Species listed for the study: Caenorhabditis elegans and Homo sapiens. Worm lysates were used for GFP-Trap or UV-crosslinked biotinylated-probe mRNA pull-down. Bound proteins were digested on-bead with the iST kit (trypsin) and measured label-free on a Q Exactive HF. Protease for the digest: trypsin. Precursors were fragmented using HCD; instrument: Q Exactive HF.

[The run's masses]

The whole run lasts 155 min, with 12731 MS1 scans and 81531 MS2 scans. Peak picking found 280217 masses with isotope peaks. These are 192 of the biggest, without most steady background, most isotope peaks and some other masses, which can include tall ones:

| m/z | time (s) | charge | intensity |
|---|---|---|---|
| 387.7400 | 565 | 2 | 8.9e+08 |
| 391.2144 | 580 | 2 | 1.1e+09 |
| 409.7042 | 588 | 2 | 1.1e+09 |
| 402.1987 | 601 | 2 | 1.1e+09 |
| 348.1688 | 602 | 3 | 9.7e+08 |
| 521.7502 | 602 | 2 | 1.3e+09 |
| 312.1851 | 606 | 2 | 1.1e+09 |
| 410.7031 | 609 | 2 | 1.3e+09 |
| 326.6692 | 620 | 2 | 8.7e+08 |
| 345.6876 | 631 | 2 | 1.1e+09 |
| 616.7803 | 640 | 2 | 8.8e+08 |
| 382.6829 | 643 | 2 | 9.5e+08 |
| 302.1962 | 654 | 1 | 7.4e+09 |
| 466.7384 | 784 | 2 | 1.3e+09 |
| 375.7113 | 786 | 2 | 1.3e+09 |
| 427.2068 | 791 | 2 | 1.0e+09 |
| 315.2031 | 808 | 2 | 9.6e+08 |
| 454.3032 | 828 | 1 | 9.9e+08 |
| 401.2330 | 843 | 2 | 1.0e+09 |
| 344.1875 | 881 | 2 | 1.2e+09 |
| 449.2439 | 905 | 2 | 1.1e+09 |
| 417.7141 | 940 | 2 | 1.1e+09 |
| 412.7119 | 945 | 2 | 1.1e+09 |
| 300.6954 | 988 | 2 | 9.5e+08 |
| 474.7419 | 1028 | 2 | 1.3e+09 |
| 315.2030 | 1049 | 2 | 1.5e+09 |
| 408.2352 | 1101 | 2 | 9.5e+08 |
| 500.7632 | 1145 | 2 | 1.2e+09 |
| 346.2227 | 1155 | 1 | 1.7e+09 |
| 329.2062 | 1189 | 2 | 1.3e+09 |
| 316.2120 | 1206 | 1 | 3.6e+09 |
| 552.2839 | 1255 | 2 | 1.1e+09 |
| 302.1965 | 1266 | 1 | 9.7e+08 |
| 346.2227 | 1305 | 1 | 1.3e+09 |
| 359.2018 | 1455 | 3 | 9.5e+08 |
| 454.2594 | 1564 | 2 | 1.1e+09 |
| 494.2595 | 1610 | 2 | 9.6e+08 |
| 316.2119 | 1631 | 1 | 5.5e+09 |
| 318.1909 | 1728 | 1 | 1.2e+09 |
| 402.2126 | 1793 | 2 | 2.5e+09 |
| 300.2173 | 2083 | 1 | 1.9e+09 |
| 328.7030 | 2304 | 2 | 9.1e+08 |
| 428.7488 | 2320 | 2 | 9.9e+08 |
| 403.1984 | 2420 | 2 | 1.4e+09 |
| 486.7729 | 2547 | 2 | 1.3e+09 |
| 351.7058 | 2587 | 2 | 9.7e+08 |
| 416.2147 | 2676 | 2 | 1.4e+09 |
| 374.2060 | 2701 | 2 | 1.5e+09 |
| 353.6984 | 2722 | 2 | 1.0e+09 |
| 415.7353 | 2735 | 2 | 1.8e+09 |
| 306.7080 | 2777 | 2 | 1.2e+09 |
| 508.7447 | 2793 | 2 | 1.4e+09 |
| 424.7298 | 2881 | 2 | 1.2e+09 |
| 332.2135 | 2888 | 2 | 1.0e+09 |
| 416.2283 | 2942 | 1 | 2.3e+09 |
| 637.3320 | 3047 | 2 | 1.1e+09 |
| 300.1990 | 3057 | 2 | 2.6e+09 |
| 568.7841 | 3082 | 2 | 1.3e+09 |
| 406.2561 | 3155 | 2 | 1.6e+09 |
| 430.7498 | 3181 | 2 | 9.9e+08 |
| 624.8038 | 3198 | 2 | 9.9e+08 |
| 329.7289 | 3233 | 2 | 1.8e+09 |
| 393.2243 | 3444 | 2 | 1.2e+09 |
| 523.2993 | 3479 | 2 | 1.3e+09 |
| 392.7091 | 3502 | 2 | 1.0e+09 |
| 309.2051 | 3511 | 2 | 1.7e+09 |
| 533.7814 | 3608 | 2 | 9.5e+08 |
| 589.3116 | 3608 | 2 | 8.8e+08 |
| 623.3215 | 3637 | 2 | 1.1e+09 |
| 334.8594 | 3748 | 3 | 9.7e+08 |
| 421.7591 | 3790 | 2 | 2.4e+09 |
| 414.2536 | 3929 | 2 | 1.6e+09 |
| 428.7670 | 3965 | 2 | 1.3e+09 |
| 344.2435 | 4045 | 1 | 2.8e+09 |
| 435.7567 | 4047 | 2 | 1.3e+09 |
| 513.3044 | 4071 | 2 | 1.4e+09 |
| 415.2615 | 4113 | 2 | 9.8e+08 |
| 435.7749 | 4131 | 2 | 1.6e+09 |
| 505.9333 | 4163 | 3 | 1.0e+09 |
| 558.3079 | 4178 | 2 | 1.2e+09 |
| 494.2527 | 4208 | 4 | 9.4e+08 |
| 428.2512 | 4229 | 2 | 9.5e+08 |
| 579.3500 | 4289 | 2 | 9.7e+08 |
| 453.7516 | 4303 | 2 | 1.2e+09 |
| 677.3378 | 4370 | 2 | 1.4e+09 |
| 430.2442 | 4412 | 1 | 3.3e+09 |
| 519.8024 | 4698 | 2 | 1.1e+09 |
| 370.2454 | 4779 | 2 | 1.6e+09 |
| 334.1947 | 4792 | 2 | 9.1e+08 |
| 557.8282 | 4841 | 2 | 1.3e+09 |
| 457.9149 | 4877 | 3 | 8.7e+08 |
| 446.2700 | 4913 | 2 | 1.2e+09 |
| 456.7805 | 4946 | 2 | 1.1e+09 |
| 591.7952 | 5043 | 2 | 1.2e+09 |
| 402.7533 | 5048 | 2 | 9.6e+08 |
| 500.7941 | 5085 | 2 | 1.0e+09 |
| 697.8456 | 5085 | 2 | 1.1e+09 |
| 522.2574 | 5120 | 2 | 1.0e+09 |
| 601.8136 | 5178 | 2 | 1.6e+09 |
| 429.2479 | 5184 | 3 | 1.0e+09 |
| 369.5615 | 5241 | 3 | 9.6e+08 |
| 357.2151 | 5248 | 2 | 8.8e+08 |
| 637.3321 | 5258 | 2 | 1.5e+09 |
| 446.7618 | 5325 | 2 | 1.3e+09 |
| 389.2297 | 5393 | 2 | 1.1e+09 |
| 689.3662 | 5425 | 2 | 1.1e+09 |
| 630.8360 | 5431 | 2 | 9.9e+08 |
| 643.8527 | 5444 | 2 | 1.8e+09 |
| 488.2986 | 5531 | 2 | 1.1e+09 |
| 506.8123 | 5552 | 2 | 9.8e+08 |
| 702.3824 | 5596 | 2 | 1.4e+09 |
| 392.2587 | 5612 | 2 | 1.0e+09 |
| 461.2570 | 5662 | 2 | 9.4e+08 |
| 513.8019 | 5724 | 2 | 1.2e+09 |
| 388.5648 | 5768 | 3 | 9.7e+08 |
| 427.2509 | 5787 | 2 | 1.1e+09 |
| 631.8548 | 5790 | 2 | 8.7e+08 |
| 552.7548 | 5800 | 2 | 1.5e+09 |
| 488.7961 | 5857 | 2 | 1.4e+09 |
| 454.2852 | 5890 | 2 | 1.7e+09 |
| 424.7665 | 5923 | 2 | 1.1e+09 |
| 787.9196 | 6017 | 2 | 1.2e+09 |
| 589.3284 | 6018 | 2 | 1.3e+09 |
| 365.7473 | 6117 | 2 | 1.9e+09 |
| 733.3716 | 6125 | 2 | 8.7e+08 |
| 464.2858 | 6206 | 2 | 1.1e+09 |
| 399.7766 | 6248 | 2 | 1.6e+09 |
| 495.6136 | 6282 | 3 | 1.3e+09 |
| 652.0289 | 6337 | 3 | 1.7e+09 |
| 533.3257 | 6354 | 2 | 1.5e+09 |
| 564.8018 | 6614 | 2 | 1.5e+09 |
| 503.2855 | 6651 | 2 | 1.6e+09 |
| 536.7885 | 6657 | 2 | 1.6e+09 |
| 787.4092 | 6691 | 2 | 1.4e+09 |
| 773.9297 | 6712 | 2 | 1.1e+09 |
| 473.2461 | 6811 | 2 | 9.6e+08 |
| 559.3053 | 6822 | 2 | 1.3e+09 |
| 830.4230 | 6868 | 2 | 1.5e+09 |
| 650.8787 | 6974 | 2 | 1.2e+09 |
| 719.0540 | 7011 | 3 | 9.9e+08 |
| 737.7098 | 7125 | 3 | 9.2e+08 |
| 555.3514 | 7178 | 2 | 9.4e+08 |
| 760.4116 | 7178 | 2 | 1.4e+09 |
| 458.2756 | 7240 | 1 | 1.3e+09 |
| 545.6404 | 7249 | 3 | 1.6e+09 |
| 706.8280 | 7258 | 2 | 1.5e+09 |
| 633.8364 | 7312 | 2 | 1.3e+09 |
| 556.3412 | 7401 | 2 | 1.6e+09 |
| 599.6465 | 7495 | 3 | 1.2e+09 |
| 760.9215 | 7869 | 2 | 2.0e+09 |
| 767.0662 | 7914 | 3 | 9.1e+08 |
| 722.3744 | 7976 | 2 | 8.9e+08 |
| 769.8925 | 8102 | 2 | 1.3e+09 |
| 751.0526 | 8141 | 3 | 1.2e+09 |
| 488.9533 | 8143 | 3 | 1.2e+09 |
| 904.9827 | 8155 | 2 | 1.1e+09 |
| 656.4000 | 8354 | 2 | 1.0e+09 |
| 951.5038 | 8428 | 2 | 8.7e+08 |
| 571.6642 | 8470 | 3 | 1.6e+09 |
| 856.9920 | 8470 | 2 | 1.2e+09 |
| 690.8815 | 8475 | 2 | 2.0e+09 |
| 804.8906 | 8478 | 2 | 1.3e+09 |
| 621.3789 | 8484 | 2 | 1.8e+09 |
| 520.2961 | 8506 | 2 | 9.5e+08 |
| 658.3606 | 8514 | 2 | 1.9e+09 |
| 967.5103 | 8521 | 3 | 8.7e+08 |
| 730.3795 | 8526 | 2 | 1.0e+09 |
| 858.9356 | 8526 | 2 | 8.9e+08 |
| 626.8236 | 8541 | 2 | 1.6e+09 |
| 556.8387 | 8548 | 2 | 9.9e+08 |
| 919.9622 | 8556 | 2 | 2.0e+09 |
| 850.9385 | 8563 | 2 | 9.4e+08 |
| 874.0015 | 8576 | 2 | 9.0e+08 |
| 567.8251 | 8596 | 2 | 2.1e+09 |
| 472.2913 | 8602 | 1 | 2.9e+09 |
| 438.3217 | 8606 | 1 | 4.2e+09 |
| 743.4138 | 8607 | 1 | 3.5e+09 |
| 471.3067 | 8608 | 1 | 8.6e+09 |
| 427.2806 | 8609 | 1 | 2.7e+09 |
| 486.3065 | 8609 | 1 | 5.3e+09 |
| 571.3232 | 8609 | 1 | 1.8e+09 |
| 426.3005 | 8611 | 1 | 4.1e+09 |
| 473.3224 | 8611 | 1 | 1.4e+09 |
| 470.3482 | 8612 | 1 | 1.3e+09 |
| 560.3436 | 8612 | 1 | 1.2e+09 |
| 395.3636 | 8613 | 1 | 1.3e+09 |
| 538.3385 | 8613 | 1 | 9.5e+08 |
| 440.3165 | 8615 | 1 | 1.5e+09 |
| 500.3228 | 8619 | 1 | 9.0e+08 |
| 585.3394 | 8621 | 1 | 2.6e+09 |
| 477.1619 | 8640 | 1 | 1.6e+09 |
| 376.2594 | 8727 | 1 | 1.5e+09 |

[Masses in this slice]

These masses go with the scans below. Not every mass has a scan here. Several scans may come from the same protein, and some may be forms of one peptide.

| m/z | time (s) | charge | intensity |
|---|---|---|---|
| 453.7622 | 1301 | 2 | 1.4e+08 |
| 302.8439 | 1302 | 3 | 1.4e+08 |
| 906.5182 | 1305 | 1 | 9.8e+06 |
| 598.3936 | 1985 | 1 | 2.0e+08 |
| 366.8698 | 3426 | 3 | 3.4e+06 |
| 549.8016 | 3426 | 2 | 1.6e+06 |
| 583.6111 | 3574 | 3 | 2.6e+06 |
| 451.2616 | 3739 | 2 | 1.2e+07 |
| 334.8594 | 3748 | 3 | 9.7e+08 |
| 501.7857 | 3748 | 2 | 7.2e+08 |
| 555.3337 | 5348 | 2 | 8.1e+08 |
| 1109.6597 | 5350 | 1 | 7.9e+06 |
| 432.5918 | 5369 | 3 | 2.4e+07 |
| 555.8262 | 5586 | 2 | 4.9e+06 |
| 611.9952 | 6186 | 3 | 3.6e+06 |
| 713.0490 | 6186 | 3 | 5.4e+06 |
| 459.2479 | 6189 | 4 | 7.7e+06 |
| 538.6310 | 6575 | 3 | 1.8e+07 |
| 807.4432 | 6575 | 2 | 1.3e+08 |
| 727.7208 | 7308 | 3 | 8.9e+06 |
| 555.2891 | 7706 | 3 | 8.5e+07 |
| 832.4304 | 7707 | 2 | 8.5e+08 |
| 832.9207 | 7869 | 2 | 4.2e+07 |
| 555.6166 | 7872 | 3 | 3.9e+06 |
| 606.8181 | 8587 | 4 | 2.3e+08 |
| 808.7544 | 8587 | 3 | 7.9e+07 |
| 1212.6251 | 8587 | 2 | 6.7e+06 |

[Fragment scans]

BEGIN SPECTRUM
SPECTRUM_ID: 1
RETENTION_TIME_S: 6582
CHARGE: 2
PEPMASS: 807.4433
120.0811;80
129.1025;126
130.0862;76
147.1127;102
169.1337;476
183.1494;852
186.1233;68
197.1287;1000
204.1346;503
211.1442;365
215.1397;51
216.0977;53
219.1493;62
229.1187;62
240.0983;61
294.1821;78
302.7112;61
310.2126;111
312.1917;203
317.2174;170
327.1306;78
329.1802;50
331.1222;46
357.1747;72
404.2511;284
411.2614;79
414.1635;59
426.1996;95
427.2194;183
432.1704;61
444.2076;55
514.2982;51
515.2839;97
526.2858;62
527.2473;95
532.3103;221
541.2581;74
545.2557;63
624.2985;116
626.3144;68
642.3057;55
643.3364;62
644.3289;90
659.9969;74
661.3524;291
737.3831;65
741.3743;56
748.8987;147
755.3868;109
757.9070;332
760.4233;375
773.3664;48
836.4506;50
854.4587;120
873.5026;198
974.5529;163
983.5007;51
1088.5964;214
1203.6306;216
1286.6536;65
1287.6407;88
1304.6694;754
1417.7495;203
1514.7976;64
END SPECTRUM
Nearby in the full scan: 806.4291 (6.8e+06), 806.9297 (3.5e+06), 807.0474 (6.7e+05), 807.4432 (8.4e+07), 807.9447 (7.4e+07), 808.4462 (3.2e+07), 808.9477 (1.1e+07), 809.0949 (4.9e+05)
Peak assignments: 197.1287 (b2), 183.1494 (int(PI-CO)), 1304.6694 (y12), 204.1346 (y2), 169.1337 (a2), 760.4233 (y7), 211.1442 (int(PI)), 757.9070 (y14++), 661.3524 (y6), 404.2511 (y4), 532.3103 (y5), 1203.6306 (y11), 1088.5964 (y10), 1417.7495 (y13), 312.1917 (int(PIT)), 873.5026 (y8), 427.2194 (int(PITD)), 317.2174 (y3), 974.5529 (y9), 748.8987 (y14-H2O++), 129.1025 (y1-H2O), 854.4587 (b8), 310.2126 (b3), 147.1127 (y1), 515.2839 (y5-NH3), 644.3289 (y6-NH3), 1287.6407 (y12-NH3), 411.2614 (b4), 294.1821 (int(PIT-H2O)), 130.0862 (y1-NH3), 541.2581 (int(PITDN)), 357.1747 (int(VEQ)), 186.1233 (y2-H2O), 1286.6536 (y12-H2O), 1514.7976 (y14), 643.3364 (y6-H2O), 526.2858 (b5), 229.1187 (int(VE)), 432.1704 (int(TDNT)), 741.3743 (b7), 642.3057 (int(PITDNT)), 444.2076 (int(ITDN)), 216.0977 (int(NT)), 514.2982 (y5-H2O), 215.1397 (int(IT)), 329.1802 (int(NTI)), 836.4506 (b8-H2O), 331.1222 (int(TDN))
Hits:
- VPITDNTIVEQSLGK (0.99)
Protein: Large ribosomal subunit protein uL30 (rpl-7, O01802)

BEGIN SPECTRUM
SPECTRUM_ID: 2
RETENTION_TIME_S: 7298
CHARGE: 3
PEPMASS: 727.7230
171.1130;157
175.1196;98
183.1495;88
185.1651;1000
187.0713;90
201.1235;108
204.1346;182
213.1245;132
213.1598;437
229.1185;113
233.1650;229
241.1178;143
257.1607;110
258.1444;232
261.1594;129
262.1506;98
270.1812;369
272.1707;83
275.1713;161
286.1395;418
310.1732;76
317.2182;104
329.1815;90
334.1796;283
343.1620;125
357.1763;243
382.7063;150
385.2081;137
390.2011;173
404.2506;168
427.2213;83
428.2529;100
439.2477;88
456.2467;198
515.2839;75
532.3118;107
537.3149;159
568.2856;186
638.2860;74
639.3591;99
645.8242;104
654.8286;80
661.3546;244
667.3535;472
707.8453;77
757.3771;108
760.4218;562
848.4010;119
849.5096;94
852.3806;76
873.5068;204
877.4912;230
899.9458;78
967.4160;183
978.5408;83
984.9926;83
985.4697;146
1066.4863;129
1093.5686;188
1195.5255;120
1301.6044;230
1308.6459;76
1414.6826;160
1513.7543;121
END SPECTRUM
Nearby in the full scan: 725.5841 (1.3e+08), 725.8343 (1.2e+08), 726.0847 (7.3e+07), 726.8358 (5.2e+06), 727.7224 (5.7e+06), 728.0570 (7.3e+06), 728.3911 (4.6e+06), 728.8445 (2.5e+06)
Against scan 1, the neutral mass is about 567.28 Da heavier. Recurring here: that scan's y2, y3, y4, y5, y6, y7 and y8. Moved by the same mass: that scan's b3 to 877.4912 (b8 here), b4 to 978.5408 (b9 here), b5 to 1093.5686 (b10 here), b7 to 1308.6459 (b12 here).
Peak assignments: 760.4218 (y7), 667.3535 (b6), 334.1796 (b6++), 661.3546 (y6), 357.1763 (int(VEQ)), 258.1444 (y5-NH3++), 877.4912 (b8), 873.5068 (y8), 1093.5686 (b10), 568.2856 (b5), 204.1346 (y2), 404.2506 (y4), 382.7063 (b7++), 241.1178 (b2), 213.1245 (a2), 532.3118 (y5), 645.8242 (b12-H2O++), 317.2182 (y3), 428.2529 (y8-H2O++), 639.3591 (a6), 329.1815 (int(NTI)), 439.2477 (b8++), 978.5408 (b9), 427.2213 (int(PITD)), 654.8286 (b12++), 1308.6459 (b12), 515.2839 (y5-NH3)
Hits:
- [Delta:H(2)C(2)]-VDGNRVPITDNTIVEQSLGK (0.80)
Protein: Large ribosomal subunit protein uL30 (rpl-7, O01802), if the peptide is right

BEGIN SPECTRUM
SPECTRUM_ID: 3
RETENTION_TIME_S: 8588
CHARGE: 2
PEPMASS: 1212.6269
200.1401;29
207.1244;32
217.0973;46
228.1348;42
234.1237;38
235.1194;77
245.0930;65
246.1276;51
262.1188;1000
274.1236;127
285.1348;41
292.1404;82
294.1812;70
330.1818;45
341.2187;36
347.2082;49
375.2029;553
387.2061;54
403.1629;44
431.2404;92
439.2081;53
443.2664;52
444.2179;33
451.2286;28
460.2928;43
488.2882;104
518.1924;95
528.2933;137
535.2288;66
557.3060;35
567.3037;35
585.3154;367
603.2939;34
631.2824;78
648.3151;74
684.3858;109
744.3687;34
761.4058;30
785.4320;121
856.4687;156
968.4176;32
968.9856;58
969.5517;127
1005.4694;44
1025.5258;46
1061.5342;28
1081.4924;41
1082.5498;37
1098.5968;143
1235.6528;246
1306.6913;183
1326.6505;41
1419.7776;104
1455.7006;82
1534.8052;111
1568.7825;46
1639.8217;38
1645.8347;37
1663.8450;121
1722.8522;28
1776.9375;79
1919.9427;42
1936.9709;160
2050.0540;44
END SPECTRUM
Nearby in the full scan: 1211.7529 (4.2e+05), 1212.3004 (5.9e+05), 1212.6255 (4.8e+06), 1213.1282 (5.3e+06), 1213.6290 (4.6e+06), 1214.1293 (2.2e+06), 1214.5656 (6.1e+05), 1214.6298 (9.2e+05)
Peak assignments: 262.1188 (b2), 375.2029 (b3), 585.3154 (y5), 1235.6528 (y11), 1306.6913 (y12), 1936.9709 (y17), 856.4687 (y8), 1098.5968 (y10), 528.2933 (y4), 969.5517 (y9), 274.1236 (int(IC[Carbamidomethyl])), 1663.8450 (y15), 785.4320 (y7), 1534.8052 (y14), 684.3858 (y6), 488.2882 (b4), 1419.7776 (y13), 518.1924 (int(C[Carbamidomethyl]LED)), 431.2404 (y3), 292.1404 (int(GPH)), 1455.7006 (b12), 1776.9375 (y16), 235.1194 (int(PH)), 648.3151 (b5), 294.1812 (y2), 245.0930 (b2-NH3), 968.9856 (y17++), 387.2061 (int(IIC[Carbamidomethyl])), 439.2081 (int(GPHF)), 246.1276 (int(IC[Carbamidomethyl]-CO)), 347.2082 (a3), 1568.7825 (b13), 1025.5258 (y18++), 1005.4694 (b8), 403.1629 (int(C[Carbamidomethyl]LE)), 2050.0540 (y18), 460.2928 (a4), 1919.9427 (y17-NH3), 228.1348 (int(NI)), 285.1348 (int(HF)), 1326.6505 (b11), 234.1237 (a2), 1639.8217 (b14), 1645.8347 (y15-H2O), 341.2187 (int(NII)), 207.1244 (int(PH-CO)), 761.4058 (b6), 200.1401 (int(NI-CO)), 1722.8522 (b15-H2O), 451.2286 (int(LAHE))
Hits:
- FNIIC[Carbamidomethyl]LEDLAHEIATVGPHFK (0.99)
Protein: Large ribosomal subunit protein uL30 (rpl-7, O01802)

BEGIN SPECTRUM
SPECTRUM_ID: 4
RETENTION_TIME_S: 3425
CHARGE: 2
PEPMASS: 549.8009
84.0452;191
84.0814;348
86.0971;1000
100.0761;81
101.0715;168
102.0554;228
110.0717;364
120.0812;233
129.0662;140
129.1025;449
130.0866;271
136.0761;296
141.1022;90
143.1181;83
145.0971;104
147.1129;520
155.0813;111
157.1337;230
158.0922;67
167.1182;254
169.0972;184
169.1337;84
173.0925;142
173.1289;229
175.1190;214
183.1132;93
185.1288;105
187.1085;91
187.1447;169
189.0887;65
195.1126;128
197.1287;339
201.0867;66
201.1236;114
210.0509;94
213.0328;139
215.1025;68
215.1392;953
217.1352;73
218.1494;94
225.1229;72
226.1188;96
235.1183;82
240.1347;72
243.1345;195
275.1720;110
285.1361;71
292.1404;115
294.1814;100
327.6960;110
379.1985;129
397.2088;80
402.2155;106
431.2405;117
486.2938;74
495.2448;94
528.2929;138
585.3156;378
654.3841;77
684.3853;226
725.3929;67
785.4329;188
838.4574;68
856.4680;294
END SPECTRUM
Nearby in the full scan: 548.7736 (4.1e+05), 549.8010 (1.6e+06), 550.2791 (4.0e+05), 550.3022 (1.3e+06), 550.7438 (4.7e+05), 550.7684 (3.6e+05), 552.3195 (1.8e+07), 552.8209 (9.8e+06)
Compared with scan 3, this peptide measures about 1325.65 Da lighter. Recurring here: that scan's y2, y3, y4, y5, y6, y7 and y8. Shifted by that mass: that scan's b13 to 243.1345 (b2 here).
Peak assignments: 86.0971 (imm(L/I)), 215.1392 (a2), 147.1129 (y1), 129.1025 (y1-H2O), 585.3156 (y5), 110.0717 (imm(H)), 84.0814 (imm(K-NH3)), 856.4680 (y8), 130.0866 (y1-NH3), 120.0812 (imm(F)), 157.1337 (int(IA-CO)), 173.1289 (int(TV-CO)), 102.0554 (a1), 684.3853 (y6), 243.1345 (b2), 84.0452 (imm(E-H2O)), 785.4329 (y7), 173.0925 (int(AT)), 528.2929 (y4), 431.2405 (y3), 292.1404 (int(GPH)), 201.1236 (int(TV)), 155.0813 (int(GP)), 185.1288 (int(IA)), 145.0971 (int(AT-CO)), 294.1814 (y2), 183.1132 (int(TV-H2O)), 235.1183 (int(PH)), 397.2088 (b4-H2O), 225.1229 (b2-H2O), 285.1361 (int(HF)), 838.4574 (y8-H2O)
Hits:
- EIATVGPHFK (0.99)
Protein: Large ribosomal subunit protein uL30 (rpl-7, O01802)

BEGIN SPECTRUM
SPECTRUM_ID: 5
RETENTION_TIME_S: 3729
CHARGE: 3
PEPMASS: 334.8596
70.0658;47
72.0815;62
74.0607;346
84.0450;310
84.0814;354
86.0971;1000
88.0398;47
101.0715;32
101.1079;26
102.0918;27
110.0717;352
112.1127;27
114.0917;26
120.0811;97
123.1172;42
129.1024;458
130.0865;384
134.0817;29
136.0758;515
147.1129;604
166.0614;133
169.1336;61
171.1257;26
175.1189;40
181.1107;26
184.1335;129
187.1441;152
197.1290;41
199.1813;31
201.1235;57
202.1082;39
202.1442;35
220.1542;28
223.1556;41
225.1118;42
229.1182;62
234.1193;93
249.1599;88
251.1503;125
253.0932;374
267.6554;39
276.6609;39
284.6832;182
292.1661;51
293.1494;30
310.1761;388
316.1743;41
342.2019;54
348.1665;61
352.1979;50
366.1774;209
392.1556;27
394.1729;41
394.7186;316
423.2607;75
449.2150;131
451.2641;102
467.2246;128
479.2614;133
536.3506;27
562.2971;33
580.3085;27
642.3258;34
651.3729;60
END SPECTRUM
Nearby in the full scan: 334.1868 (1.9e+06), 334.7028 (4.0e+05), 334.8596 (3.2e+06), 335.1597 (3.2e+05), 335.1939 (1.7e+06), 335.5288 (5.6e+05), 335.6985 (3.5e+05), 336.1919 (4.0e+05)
Peak assignments: 86.0971 (imm(L/I)), 147.1129 (y1), 136.0758 (imm(Y)), 129.1024 (y1-H2O), 310.1761 (y2), 130.0865 (y1-NH3), 253.0932 (int(HD)), 84.0814 (imm(K-NH3)), 110.0717 (imm(H)), 74.0607 (y1++), 394.7186 (y6++), 366.1774 (int(IHD)), 187.1441 (a2), 479.2614 (int(IHDL)), 449.2150 (b4-H2O), 467.2246 (b4), 251.1503 (int(IH)), 451.2641 (y7++), 234.1193 (b4++), 423.2607 (y3), 229.1182 (int(DL)), 651.3729 (y5), 201.1235 (int(DL-CO)), 342.2019 (int(DLL)), 292.1661 (y2-H2O), 352.1979 (b3), 88.0398 (imm(D)), 225.1118 (b4-H2O++), 223.1556 (int(IH-CO)), 197.1290 (b2-H2O), 562.2971 (b5-H2O), 293.1494 (y2-NH3), 536.3506 (y4), 580.3085 (b5), 101.1079 (imm(K))
Hits:
- TIHDLLYK (0.99)
Protein: Large ribosomal subunit protein uL30 (rpl-7, O01802)

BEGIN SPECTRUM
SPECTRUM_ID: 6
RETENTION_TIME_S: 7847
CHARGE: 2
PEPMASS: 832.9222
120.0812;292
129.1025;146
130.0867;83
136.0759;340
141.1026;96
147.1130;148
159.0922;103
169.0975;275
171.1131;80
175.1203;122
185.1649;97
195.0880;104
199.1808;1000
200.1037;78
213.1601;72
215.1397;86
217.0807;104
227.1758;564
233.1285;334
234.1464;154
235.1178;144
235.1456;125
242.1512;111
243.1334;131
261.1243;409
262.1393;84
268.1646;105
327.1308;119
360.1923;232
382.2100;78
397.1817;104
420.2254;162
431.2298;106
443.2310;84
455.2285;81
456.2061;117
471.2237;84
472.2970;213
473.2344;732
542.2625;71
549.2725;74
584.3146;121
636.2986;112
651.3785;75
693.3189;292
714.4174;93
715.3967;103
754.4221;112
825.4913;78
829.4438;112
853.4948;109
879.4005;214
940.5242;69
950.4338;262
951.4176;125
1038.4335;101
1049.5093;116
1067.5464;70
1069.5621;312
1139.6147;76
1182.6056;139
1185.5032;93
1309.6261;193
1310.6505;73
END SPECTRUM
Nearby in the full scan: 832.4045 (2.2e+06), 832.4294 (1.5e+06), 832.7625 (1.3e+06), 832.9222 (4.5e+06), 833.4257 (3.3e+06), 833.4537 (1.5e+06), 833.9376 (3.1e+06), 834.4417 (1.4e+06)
Peak assignments: 199.1808 (a2), 473.2344 (y4), 227.1758 (b2), 261.1243 (int(PY)), 136.0759 (imm(Y)), 233.1285 (int(PY-CO)), 693.3189 (y6), 950.4338 (y8), 360.1923 (int(PYV)), 879.4005 (y7), 1309.6261 (y11), 147.1130 (y1), 129.1025 (y1-H2O), 243.1334 (int(IE)), 327.1308 (int(PNN[Deamidated])), 456.2061 (y4-NH3), 1049.5093 (y9), 636.2986 (y5), 431.2298 (int(PYVA)), 159.0922 (imm(W)), 715.3967 (b6), 215.1397 (int(IE-CO)), 262.1393 (y2), 130.0867 (y1-NH3), 171.1131 (int(VA))
Hits:
- IIEPYVAWGYPNN[Deamidated]K (0.98)
Protein: Large ribosomal subunit protein uL30 (rpl-7, O01802)

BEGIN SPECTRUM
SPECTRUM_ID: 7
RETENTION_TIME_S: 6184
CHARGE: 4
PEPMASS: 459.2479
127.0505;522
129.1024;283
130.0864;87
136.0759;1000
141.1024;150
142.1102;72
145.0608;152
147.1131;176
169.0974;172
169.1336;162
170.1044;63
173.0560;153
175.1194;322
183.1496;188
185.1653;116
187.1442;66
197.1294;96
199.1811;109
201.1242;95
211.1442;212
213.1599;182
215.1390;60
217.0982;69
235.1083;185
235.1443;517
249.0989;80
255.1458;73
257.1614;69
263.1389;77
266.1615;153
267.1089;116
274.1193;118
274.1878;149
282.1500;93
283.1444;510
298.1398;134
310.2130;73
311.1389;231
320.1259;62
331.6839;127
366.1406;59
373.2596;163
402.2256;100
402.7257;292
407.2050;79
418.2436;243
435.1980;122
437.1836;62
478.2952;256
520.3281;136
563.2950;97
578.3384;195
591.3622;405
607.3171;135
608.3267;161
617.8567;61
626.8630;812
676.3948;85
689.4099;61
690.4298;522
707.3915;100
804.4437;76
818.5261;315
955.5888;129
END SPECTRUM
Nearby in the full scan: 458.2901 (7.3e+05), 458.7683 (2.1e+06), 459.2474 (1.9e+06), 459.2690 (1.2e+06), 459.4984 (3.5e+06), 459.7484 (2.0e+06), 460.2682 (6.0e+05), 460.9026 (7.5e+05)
Peak assignments: 136.0759 (imm(Y)), 626.8630 (y11++), 690.4298 (y6), 235.1443 (int(YV-CO)), 283.1444 (int(FY-CO)), 591.3622 (y5), 175.1194 (y1), 818.5261 (y7), 478.2952 (y8++), 418.2436 (y11+++), 311.1389 (int(FY)), 578.3384 (y10++), 169.0974 (int(PA)), 373.2596 (y3), 169.1336 (int(VP-CO)), 266.1615 (int(HK)), 173.0560 (b2), 145.0608 (a2), 141.1024 (int(PA-CO)), 274.1878 (y2), 520.3281 (y4), 298.1398 (int(PAE)), 955.5888 (y8), 435.1980 (int(PAEH)), 267.1089 (int(EH)), 563.2950 (int(PAEHK)), 197.1294 (int(VP)), 676.3948 (y12++), 249.0989 (int(EH-H2O)), 263.1389 (int(YV)), 257.1614 (y2-NH3), 320.1259 (b3), 617.8567 (y11-H2O++)
Hits:
- GDFYVPAEHKVAFVVR (0.99)
Protein: Large ribosomal subunit protein uL30 (rpl-7, O01802)

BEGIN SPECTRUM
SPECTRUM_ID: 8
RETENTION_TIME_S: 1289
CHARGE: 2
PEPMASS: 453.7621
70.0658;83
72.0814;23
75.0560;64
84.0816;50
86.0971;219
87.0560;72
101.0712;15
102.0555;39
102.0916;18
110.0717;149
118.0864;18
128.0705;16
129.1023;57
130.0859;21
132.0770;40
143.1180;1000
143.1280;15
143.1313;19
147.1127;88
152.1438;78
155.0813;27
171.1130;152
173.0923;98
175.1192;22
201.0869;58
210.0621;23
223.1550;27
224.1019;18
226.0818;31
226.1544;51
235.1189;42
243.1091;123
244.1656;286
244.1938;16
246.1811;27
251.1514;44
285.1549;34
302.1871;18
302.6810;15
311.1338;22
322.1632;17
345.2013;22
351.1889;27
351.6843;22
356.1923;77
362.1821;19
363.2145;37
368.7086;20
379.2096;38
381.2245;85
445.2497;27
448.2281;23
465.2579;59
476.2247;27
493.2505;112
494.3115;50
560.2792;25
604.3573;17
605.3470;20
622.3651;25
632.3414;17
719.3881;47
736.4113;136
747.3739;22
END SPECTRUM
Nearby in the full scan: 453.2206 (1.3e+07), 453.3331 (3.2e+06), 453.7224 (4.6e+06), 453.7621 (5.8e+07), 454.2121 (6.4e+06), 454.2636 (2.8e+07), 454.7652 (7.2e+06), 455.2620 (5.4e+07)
Peak assignments: 143.1180 (a2), 244.1656 (y2), 86.0971 (imm(L/I)), 171.1130 (b2), 110.0717 (imm(H)), 736.4113 (y6), 243.1091 (int(NQ)), 493.2505 (int(NQLH)), 147.1127 (y1), 381.2245 (y3), 70.0658 (imm(P)), 356.1923 (int(INQ)), 87.0560 (imm(N)), 129.1023 (y1-H2O), 226.1544 (y2-H2O), 84.0816 (imm(K-NH3)), 494.3115 (y4), 719.3881 (y6-NH3), 251.1514 (int(LH)), 235.1189 (int(HP)), 379.2096 (int(QLH)), 363.2145 (y3-H2O), 285.1549 (b3), 223.1550 (int(LH-CO)), 445.2497 (prec-NH3++), 622.3651 (y5), 130.0859 (y1-NH3), 368.7086 (y6++), 101.0712 (imm(Q))
Hits:
- GINQLHPK (0.99)
Protein: Large ribosomal subunit protein uL30 (rpl-7, O01802)

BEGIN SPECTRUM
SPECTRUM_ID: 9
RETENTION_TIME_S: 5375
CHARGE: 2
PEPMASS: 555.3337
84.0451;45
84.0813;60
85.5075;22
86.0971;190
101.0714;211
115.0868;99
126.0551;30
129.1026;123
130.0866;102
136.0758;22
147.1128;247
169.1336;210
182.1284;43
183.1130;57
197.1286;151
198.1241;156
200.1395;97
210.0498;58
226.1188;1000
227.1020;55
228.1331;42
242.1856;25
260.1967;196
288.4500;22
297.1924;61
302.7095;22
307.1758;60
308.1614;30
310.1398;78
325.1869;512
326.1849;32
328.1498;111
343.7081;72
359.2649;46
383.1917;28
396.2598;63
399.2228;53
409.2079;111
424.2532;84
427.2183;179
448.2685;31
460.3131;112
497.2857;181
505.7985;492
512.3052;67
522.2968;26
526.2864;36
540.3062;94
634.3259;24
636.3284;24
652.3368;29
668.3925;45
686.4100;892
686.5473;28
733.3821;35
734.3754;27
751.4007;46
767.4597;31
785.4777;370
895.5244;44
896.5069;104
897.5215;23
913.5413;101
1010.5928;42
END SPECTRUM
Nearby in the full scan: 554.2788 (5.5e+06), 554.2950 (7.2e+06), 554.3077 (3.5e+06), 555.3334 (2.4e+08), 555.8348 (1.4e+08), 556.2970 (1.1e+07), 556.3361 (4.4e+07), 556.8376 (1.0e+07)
Peak assignments: 226.1188 (int(PQ)), 686.4100 (y6), 325.1869 (b3), 505.7985 (y9++), 785.4777 (y7), 147.1128 (y1), 101.0714 (imm(Q)), 169.1336 (a2), 260.1967 (y2), 86.0971 (imm(L/I)), 497.2857 (y9-NH3++), 427.2183 (int(VPET)), 198.1241 (int(PQ-CO)), 197.1286 (b2), 129.1026 (y1-H2O), 460.3131 (y4), 328.1498 (int(PET)), 896.5069 (y8-NH3), 130.0866 (y1-NH3), 913.5413 (y8), 200.1395 (int(QV-CO)), 540.3062 (int(PETVL)), 424.2532 (b4), 310.1398 (int(PET-H2O)), 343.7081 (y6++), 396.2598 (a4), 297.1924 (a3), 84.0813 (imm(K-NH3)), 307.1758 (b3-H2O), 227.1020 (int(PE)), 751.4007 (b7), 359.2649 (y3), 84.0451 (imm(E-H2O)), 668.3925 (y6-H2O), 895.5244 (y8-H2O), 228.1331 (int(QV)), 1010.5928 (y9), 733.3821 (b7-H2O), 448.2685 (y8-H2O++), 767.4597 (y7-H2O), 308.1614 (b3-NH3), 734.3754 (b7-NH3), 242.1856 (y2-H2O)
Hits:
- VPQVPETVLK (0.99)
Protein: Large ribosomal subunit protein uL30 (rpl-7, O01802)

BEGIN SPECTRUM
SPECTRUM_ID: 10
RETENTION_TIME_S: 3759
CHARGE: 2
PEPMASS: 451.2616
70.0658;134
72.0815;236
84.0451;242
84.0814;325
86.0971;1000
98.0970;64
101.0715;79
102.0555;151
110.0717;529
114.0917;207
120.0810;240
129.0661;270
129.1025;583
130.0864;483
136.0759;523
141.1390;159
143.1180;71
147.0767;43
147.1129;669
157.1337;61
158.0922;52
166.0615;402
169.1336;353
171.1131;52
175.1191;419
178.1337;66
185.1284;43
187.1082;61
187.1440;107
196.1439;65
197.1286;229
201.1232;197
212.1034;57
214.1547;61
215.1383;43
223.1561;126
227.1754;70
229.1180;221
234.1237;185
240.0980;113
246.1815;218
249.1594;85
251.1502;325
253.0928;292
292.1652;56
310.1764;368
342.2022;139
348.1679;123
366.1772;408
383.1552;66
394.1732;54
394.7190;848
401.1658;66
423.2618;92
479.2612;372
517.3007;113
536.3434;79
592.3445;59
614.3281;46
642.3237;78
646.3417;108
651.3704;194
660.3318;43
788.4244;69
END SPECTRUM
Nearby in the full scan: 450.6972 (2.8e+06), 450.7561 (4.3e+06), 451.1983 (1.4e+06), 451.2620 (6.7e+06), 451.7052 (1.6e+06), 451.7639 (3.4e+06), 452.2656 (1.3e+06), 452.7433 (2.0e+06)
Against scan 5, the neutral mass is about 101.05 Da lighter. Recurring here: that scan's y1, y2, y3, y4, y5 and y6++. Moved by the same mass: scan 5's b3 to 251.1502 (b2 here), b4 to 366.1772 (b3 here), b5 to 479.2612 (b4 here).
Peak assignments: 86.0971 (imm(L/I)), 394.7190 (y6++), 147.1129 (y1), 129.1025 (y1-H2O), 110.0717 (imm(H)), 136.0759 (imm(Y)), 130.0864 (y1-NH3), 366.1772 (b3), 479.2612 (b4), 310.1764 (y2), 84.0814 (imm(K-NH3)), 251.1502 (b2), 253.0928 (int(HD)), 229.1180 (int(DL)), 201.1232 (int(DL-CO)), 651.3704 (y5), 342.2022 (int(DLL)), 223.1561 (a2), 348.1679 (b3-H2O), 423.2618 (y3), 536.3434 (y4), 227.1754 (int(LL)), 788.4244 (y6), 592.3445 (b5), 292.1652 (y2-H2O)
Hits:
- IHDLLYK (0.99)
Protein: Large ribosomal subunit protein uL30 (rpl-7, O01802)

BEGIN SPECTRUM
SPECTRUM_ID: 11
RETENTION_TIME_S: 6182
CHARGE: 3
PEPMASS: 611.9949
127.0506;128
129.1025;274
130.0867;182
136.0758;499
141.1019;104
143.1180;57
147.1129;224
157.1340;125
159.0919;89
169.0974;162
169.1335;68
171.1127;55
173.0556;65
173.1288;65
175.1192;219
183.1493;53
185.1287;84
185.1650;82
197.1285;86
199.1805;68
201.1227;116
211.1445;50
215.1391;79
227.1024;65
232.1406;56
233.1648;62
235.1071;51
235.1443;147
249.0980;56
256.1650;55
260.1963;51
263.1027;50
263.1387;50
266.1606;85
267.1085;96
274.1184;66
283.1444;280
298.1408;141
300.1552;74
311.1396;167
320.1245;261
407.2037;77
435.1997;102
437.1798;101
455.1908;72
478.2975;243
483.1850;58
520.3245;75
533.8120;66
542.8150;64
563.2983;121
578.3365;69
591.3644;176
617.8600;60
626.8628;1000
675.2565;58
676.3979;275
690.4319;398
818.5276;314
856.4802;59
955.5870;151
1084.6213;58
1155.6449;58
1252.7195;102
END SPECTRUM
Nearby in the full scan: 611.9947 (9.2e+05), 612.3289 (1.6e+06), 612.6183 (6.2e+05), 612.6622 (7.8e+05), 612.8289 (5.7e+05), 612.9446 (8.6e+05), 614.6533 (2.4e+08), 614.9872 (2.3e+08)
Same neutral mass as scan 7, in a different charge state and at about the same time. Recurring here: scan 7's y5, y6, y7, y8, y8++, y10++, y11++ and y12++.
Peak assignments: 626.8628 (y11++), 136.0758 (imm(Y)), 690.4319 (y6), 818.5276 (y7), 283.1444 (int(FY-CO)), 676.3979 (y12++), 320.1245 (b3), 478.2975 (y8++), 175.1192 (y1), 591.3644 (y5), 311.1396 (int(FY)), 169.0974 (int(PA)), 955.5870 (y8), 235.1443 (int(YV-CO)), 298.1408 (int(PAE)), 563.2983 (int(PAEHK)), 141.1019 (int(PA-CO)), 1252.7195 (y11), 435.1997 (int(PAEH)), 267.1085 (int(EH)), 197.1285 (int(VP)), 266.1606 (int(HK)), 520.3245 (y4), 455.1908 (a4), 578.3365 (y10++), 169.1335 (int(VP-CO)), 533.8120 (y9-H2O++), 173.0556 (b2), 542.8150 (y9++), 617.8600 (y11-H2O++), 1084.6213 (y9), 483.1850 (b4), 143.1180 (int(VA-CO)), 249.0980 (int(EH-H2O)), 171.1127 (int(VA)), 235.1071 (int(DF-CO)), 263.1387 (int(YV)), 263.1027 (int(DF))
Hits:
- GDFYVPAEHKVAFVVR (0.99)
Protein: Large ribosomal subunit protein uL30 (rpl-7, O01802)

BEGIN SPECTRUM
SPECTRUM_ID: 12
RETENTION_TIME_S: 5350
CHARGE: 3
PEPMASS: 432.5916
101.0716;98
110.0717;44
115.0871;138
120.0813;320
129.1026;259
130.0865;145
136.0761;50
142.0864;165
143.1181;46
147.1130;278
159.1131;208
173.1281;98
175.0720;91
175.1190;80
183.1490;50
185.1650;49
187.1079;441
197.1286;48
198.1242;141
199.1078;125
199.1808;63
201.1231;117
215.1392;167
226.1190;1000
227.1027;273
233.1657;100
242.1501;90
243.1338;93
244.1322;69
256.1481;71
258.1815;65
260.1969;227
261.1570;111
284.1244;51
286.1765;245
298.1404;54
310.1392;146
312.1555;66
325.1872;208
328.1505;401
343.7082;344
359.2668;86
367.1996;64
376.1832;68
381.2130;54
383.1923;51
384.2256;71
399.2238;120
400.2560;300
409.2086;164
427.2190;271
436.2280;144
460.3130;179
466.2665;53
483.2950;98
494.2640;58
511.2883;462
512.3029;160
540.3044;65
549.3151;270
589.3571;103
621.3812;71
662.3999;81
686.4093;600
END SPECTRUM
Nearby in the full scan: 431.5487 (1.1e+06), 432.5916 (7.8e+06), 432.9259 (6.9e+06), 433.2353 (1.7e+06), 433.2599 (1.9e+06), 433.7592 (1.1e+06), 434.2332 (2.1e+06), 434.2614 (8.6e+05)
Relative to scan 9, the neutral mass is about 186.10 Da heavier. Shared peaks include that scan's y1, y2, y3, y4, y6 and y6++. Shifted by that mass: that scan's b3 to 511.2883 (b4 here).
Peak assignments: 686.4093 (y6), 511.2883 (b4), 328.1505 (int(PET)), 343.7082 (y6++), 147.1130 (y1), 427.2190 (int(VPET)), 129.1026 (y1-H2O), 286.1765 (b2), 260.1969 (y2), 325.1872 (int(VPQ)), 159.1131 (a1), 460.3130 (y4), 310.1392 (int(PET-H2O)), 130.0865 (y1-NH3), 589.3571 (y5), 101.0716 (imm(Q)), 483.2950 (a4), 359.2668 (y3), 256.1481 (b4++), 540.3044 (int(PETVL)), 258.1815 (a2), 494.2640 (b4-NH3)
Hits:
- K[Carboxymethyl]VPQVPETVLK (0.75)
Protein: Large ribosomal subunit protein uL30 (rpl-7, O01802), if the peptide is right

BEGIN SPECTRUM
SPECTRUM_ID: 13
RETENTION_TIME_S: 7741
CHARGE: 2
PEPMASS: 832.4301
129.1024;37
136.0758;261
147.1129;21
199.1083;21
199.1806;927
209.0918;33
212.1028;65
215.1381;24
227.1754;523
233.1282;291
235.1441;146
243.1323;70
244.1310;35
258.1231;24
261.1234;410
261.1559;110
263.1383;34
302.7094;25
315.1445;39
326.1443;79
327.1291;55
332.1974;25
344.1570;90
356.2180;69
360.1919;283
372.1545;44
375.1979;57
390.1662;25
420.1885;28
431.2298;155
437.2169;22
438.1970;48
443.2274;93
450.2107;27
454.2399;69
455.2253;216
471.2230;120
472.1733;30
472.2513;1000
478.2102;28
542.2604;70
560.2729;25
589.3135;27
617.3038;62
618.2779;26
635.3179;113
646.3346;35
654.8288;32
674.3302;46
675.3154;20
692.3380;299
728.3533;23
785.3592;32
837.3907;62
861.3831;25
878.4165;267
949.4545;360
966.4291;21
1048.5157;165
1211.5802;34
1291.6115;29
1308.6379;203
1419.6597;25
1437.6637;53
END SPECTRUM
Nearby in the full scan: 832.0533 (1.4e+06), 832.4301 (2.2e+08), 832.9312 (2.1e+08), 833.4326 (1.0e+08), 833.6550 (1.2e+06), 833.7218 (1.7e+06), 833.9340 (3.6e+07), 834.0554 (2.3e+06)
Compared with scan 6, the neutral mass is about 0.98 Da lighter. Shared peaks include that scan's b2 and y1. Moved by the same mass: scan 6's y2 to 261.1559, y4 to 472.2513, y5 to 635.3179, y6 to 692.3380, y7 to 878.4165.
Peak assignments: 472.2513 (y4), 199.1806 (a2), 227.1754 (b2), 261.1234 (int(PY)), 949.4545 (y8), 692.3380 (y6), 233.1282 (int(PY-CO)), 360.1919 (int(PYV)), 878.4165 (y7), 136.0758 (imm(Y)), 455.2253 (y4-NH3), 1308.6379 (y11), 1048.5157 (y9), 431.2298 (int(PYVA)), 235.1441 (int(YV-CO)), 635.3179 (y5), 261.1559 (y2), 326.1443 (int(PNN)), 243.1323 (int(IE)), 356.2180 (b3), 454.2399 (y4-H2O), 212.1028 (int(PN)), 375.1979 (y3), 674.3302 (int(PYVAWG)), 372.1545 (int(EPY-H2O)), 315.1445 (int(AWG)), 129.1024 (y1-H2O), 244.1310 (y2-NH3), 1211.5802 (y10), 263.1383 (int(YV)), 654.8288 (y11++), 1291.6115 (y11-NH3), 478.2102 (int(AWGY)), 861.3831 (y7-NH3), 1419.6597 (y12-H2O), 390.1662 (int(EPY)), 215.1381 (int(IE-CO)), 258.1231 (int(AW)), 147.1129 (y1), 675.3154 (y6-NH3)
Hits:
- IIEPYVAWGYPNNK (0.99)
Protein: Large ribosomal subunit protein uL30 (rpl-7, O01802)

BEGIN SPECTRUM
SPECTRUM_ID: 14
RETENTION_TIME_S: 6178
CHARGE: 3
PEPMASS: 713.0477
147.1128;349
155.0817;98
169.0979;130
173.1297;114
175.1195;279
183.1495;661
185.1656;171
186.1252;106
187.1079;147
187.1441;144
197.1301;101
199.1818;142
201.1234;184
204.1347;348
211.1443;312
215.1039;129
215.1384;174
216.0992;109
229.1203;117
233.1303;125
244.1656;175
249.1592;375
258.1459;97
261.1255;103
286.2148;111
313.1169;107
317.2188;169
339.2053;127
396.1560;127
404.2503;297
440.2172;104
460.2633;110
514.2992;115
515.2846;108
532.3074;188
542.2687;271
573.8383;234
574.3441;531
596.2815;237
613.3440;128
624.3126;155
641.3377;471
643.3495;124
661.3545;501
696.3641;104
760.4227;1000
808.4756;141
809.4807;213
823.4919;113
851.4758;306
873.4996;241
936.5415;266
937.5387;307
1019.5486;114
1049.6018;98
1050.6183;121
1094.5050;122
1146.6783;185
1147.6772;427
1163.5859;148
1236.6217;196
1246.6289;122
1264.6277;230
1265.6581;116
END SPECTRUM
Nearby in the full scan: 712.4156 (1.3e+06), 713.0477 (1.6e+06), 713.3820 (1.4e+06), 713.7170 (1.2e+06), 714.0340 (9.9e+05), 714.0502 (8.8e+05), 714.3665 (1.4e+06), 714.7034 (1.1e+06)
Relative to scan 1, the neutral mass is about 523.25 Da heavier. Recurring here: that scan's y1, y2, y3, y4, y5, y6, y7 and y8. Shifted by that mass: scan 1's b7 to 1264.6277 (b12 here).
Peak assignments: 760.4227 (y7), 183.1495 (int(PI-CO)), 661.3545 (y6), 641.3377 (b6), 147.1128 (y1), 204.1347 (y2), 211.1443 (int(PI)), 851.4758 (b8), 404.2503 (y4), 542.2687 (b5), 873.4996 (y8), 1264.6277 (b12), 532.3074 (y5), 201.1234 (int(SL)), 215.1384 (int(IT)), 317.2188 (y3), 624.3126 (b6-NH3), 1163.5859 (b11), 187.1079 (a2), 187.1441 (int(IT-CO)), 215.1039 (b2), 613.3440 (a6), 643.3495 (y6-H2O), 1246.6289 (b12-H2O), 229.1203 (int(VE)), 514.2992 (y5-H2O), 173.1297 (int(SL-CO)), 216.0992 (int(NT)), 515.2846 (y5-NH3), 313.1169 (int(TD[Dehydrated]N)), 186.1252 (y2-H2O), 197.1301 (int(VP)), 258.1459 (y5-NH3++)
Hits:
- VDGNRVPITD[Dehydrated]NTIVEQSLGK (0.65)
- VDGNRVPIT[Dehydrated]DNTIVEQSLGK (0.20)
Protein: Large ribosomal subunit protein uL30 (rpl-7, O01802)

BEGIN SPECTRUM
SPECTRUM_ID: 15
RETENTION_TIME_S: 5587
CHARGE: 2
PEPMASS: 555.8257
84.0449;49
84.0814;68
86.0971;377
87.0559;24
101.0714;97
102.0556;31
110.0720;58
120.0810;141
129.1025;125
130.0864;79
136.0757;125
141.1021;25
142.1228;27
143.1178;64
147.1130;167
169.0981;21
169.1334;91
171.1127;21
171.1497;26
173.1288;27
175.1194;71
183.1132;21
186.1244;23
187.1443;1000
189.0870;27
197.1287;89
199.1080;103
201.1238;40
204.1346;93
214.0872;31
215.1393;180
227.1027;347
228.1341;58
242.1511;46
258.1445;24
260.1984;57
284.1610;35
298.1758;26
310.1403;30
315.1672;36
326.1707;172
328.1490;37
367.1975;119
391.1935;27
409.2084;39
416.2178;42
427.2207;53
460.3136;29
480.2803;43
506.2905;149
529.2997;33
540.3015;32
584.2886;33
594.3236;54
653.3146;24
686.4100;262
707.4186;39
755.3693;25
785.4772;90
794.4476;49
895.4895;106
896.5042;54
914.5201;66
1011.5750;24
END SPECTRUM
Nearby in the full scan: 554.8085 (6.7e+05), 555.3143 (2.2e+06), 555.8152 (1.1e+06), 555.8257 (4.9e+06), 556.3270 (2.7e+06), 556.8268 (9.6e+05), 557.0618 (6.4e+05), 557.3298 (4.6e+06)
Against scan 9, the neutral mass is about 0.98 Da heavier. Recurring here: scan 9's b2, y1, y2, y4, y6 and y7. Moved by the same mass, divided by the ion's charge: scan 9's b3 to 326.1707, y8 to 914.5201, y9 to 1011.5750, y9++ to 506.2905.
Peak assignments: 86.0971 (imm(L/I)), 686.4100 (y6), 326.1707 (b3), 147.1130 (y1), 506.2905 (y9++), 129.1025 (y1-H2O), 169.1334 (a2), 785.4772 (y7), 197.1287 (b2), 130.0864 (y1-NH3), 84.0814 (imm(K-NH3)), 914.5201 (y8), 260.1984 (y2), 896.5042 (y8-H2O), 427.2207 (int(VPET)), 84.0449 (imm(E-H2O)), 328.1490 (int(PET)), 540.3015 (int(PETVL)), 102.0556 (imm(E)), 310.1403 (int(PET-H2O)), 460.3136 (y4), 298.1758 (a3), 1011.5750 (y9), 653.3146 (int(PQ[Deamidated]VPET))
Hits:
- VPQ[Deamidated]VPETVLK (0.99)
Protein: Large ribosomal subunit protein uL30 (rpl-7, O01802)

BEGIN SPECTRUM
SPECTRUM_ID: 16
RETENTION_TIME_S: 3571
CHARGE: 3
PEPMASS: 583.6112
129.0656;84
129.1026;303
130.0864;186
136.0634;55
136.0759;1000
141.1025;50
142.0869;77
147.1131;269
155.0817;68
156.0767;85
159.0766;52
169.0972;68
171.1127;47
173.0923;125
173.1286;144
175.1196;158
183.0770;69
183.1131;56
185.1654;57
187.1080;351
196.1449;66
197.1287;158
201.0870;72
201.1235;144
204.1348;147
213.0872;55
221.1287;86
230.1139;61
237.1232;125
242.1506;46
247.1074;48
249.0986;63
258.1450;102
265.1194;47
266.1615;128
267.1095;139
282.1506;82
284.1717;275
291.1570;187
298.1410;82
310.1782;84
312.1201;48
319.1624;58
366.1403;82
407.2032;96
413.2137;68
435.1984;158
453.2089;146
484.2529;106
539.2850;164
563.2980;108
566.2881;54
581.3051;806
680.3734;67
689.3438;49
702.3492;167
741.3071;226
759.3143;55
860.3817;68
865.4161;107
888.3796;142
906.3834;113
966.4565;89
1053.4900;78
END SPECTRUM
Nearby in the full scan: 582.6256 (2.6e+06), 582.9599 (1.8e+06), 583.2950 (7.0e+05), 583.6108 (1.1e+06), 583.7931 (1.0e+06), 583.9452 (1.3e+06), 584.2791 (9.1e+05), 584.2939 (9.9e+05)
Peak assignments: 136.0759 (imm(Y)), 581.3051 (y5), 129.1026 (y1-H2O), 284.1717 (y2), 147.1131 (y1), 741.3071 (b7-H2O), 291.1570 (y5++), 130.0864 (y1-NH3), 197.1287 (int(VP)), 435.1984 (int(PAEH)), 888.3796 (b8-H2O), 267.1095 (int(EH)), 266.1615 (y2-H2O), 173.0923 (a2), 906.3834 (b8), 563.2980 (y5-H2O), 484.2529 (y4), 258.1450 (int(AK[Carboxymethyl])), 282.1506 (y5-H2O++), 298.1410 (int(PAE)), 201.0870 (b2), 183.0770 (b2-H2O), 169.0972 (int(PA)), 413.2137 (y3), 680.3734 (y6), 249.0986 (int(EH-H2O)), 759.3143 (b7), 141.1025 (int(PA-CO)), 312.1201 (b3-H2O)
Hits:
- EAEAK[Carboxymethyl]GDFYVPAEHK (0.70)
Protein: Large ribosomal subunit protein uL30 (rpl-7, O01802), if the peptide is right

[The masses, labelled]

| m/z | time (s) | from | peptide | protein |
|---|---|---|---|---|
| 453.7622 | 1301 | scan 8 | GINQLHPK | rpl-7 |
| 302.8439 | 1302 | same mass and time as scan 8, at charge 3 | GINQLHPK | rpl-7 |
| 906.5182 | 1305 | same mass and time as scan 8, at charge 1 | GINQLHPK | rpl-7 |
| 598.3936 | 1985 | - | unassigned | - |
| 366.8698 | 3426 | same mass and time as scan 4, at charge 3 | EIATVGPHFK | rpl-7 |
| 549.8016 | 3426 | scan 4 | EIATVGPHFK | rpl-7 |
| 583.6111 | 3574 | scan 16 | EAEAK[Carboxymethyl]GDFYVPAEHK (uncertain) | rpl-7, if the peptide is right |
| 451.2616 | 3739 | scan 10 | IHDLLYK | rpl-7 |
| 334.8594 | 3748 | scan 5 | TIHDLLYK | rpl-7 |
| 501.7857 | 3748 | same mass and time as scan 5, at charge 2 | TIHDLLYK | rpl-7 |
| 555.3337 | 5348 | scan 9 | VPQVPETVLK | rpl-7 |
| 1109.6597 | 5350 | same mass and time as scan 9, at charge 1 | VPQVPETVLK | rpl-7 |
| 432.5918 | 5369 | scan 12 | K[Carboxymethyl]VPQVPETVLK (uncertain) | rpl-7, if the peptide is right |
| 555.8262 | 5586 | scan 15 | VPQ[Deamidated]VPETVLK | rpl-7 |
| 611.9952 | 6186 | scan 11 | GDFYVPAEHKVAFVVR | rpl-7 |
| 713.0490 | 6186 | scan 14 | VDGNRVPITD[Dehydrated]NTIVEQSLGK (site uncertain) | rpl-7 |
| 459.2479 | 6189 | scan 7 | GDFYVPAEHKVAFVVR | rpl-7 |
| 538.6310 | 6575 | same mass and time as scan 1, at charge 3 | VPITDNTIVEQSLGK | rpl-7 |
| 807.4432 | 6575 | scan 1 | VPITDNTIVEQSLGK | rpl-7 |
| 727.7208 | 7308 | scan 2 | [Delta:H(2)C(2)]-VDGNRVPITDNTIVEQSLGK (uncertain) | rpl-7, if the peptide is right |
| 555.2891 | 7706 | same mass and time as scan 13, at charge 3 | IIEPYVAWGYPNNK | rpl-7 |
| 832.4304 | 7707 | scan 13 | IIEPYVAWGYPNNK | rpl-7 |
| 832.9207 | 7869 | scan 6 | IIEPYVAWGYPNN[Deamidated]K | rpl-7 |
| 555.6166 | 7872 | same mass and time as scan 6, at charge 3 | IIEPYVAWGYPNN[Deamidated]K | rpl-7 |
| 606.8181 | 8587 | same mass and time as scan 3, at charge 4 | FNIIC[Carbamidomethyl]LEDLAHEIATVGPHFK | rpl-7 |
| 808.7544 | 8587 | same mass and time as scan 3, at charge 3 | FNIIC[Carbamidomethyl]LEDLAHEIATVGPHFK | rpl-7 |
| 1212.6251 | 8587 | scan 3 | FNIIC[Carbamidomethyl]LEDLAHEIATVGPHFK | rpl-7 |

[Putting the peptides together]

- Scans 1, 3, 4, 5, 6, 7, 8, 9, 10, 11, 13, 14 and 15: 10 peptides of Large ribosomal subunit protein uL30 (rpl-7, O01802). These scans cover residues 7-16, 75-90, 93-100, 131-152 and 158-198 of its 244 residues. Scans 2, 12 and 16 may belong here too.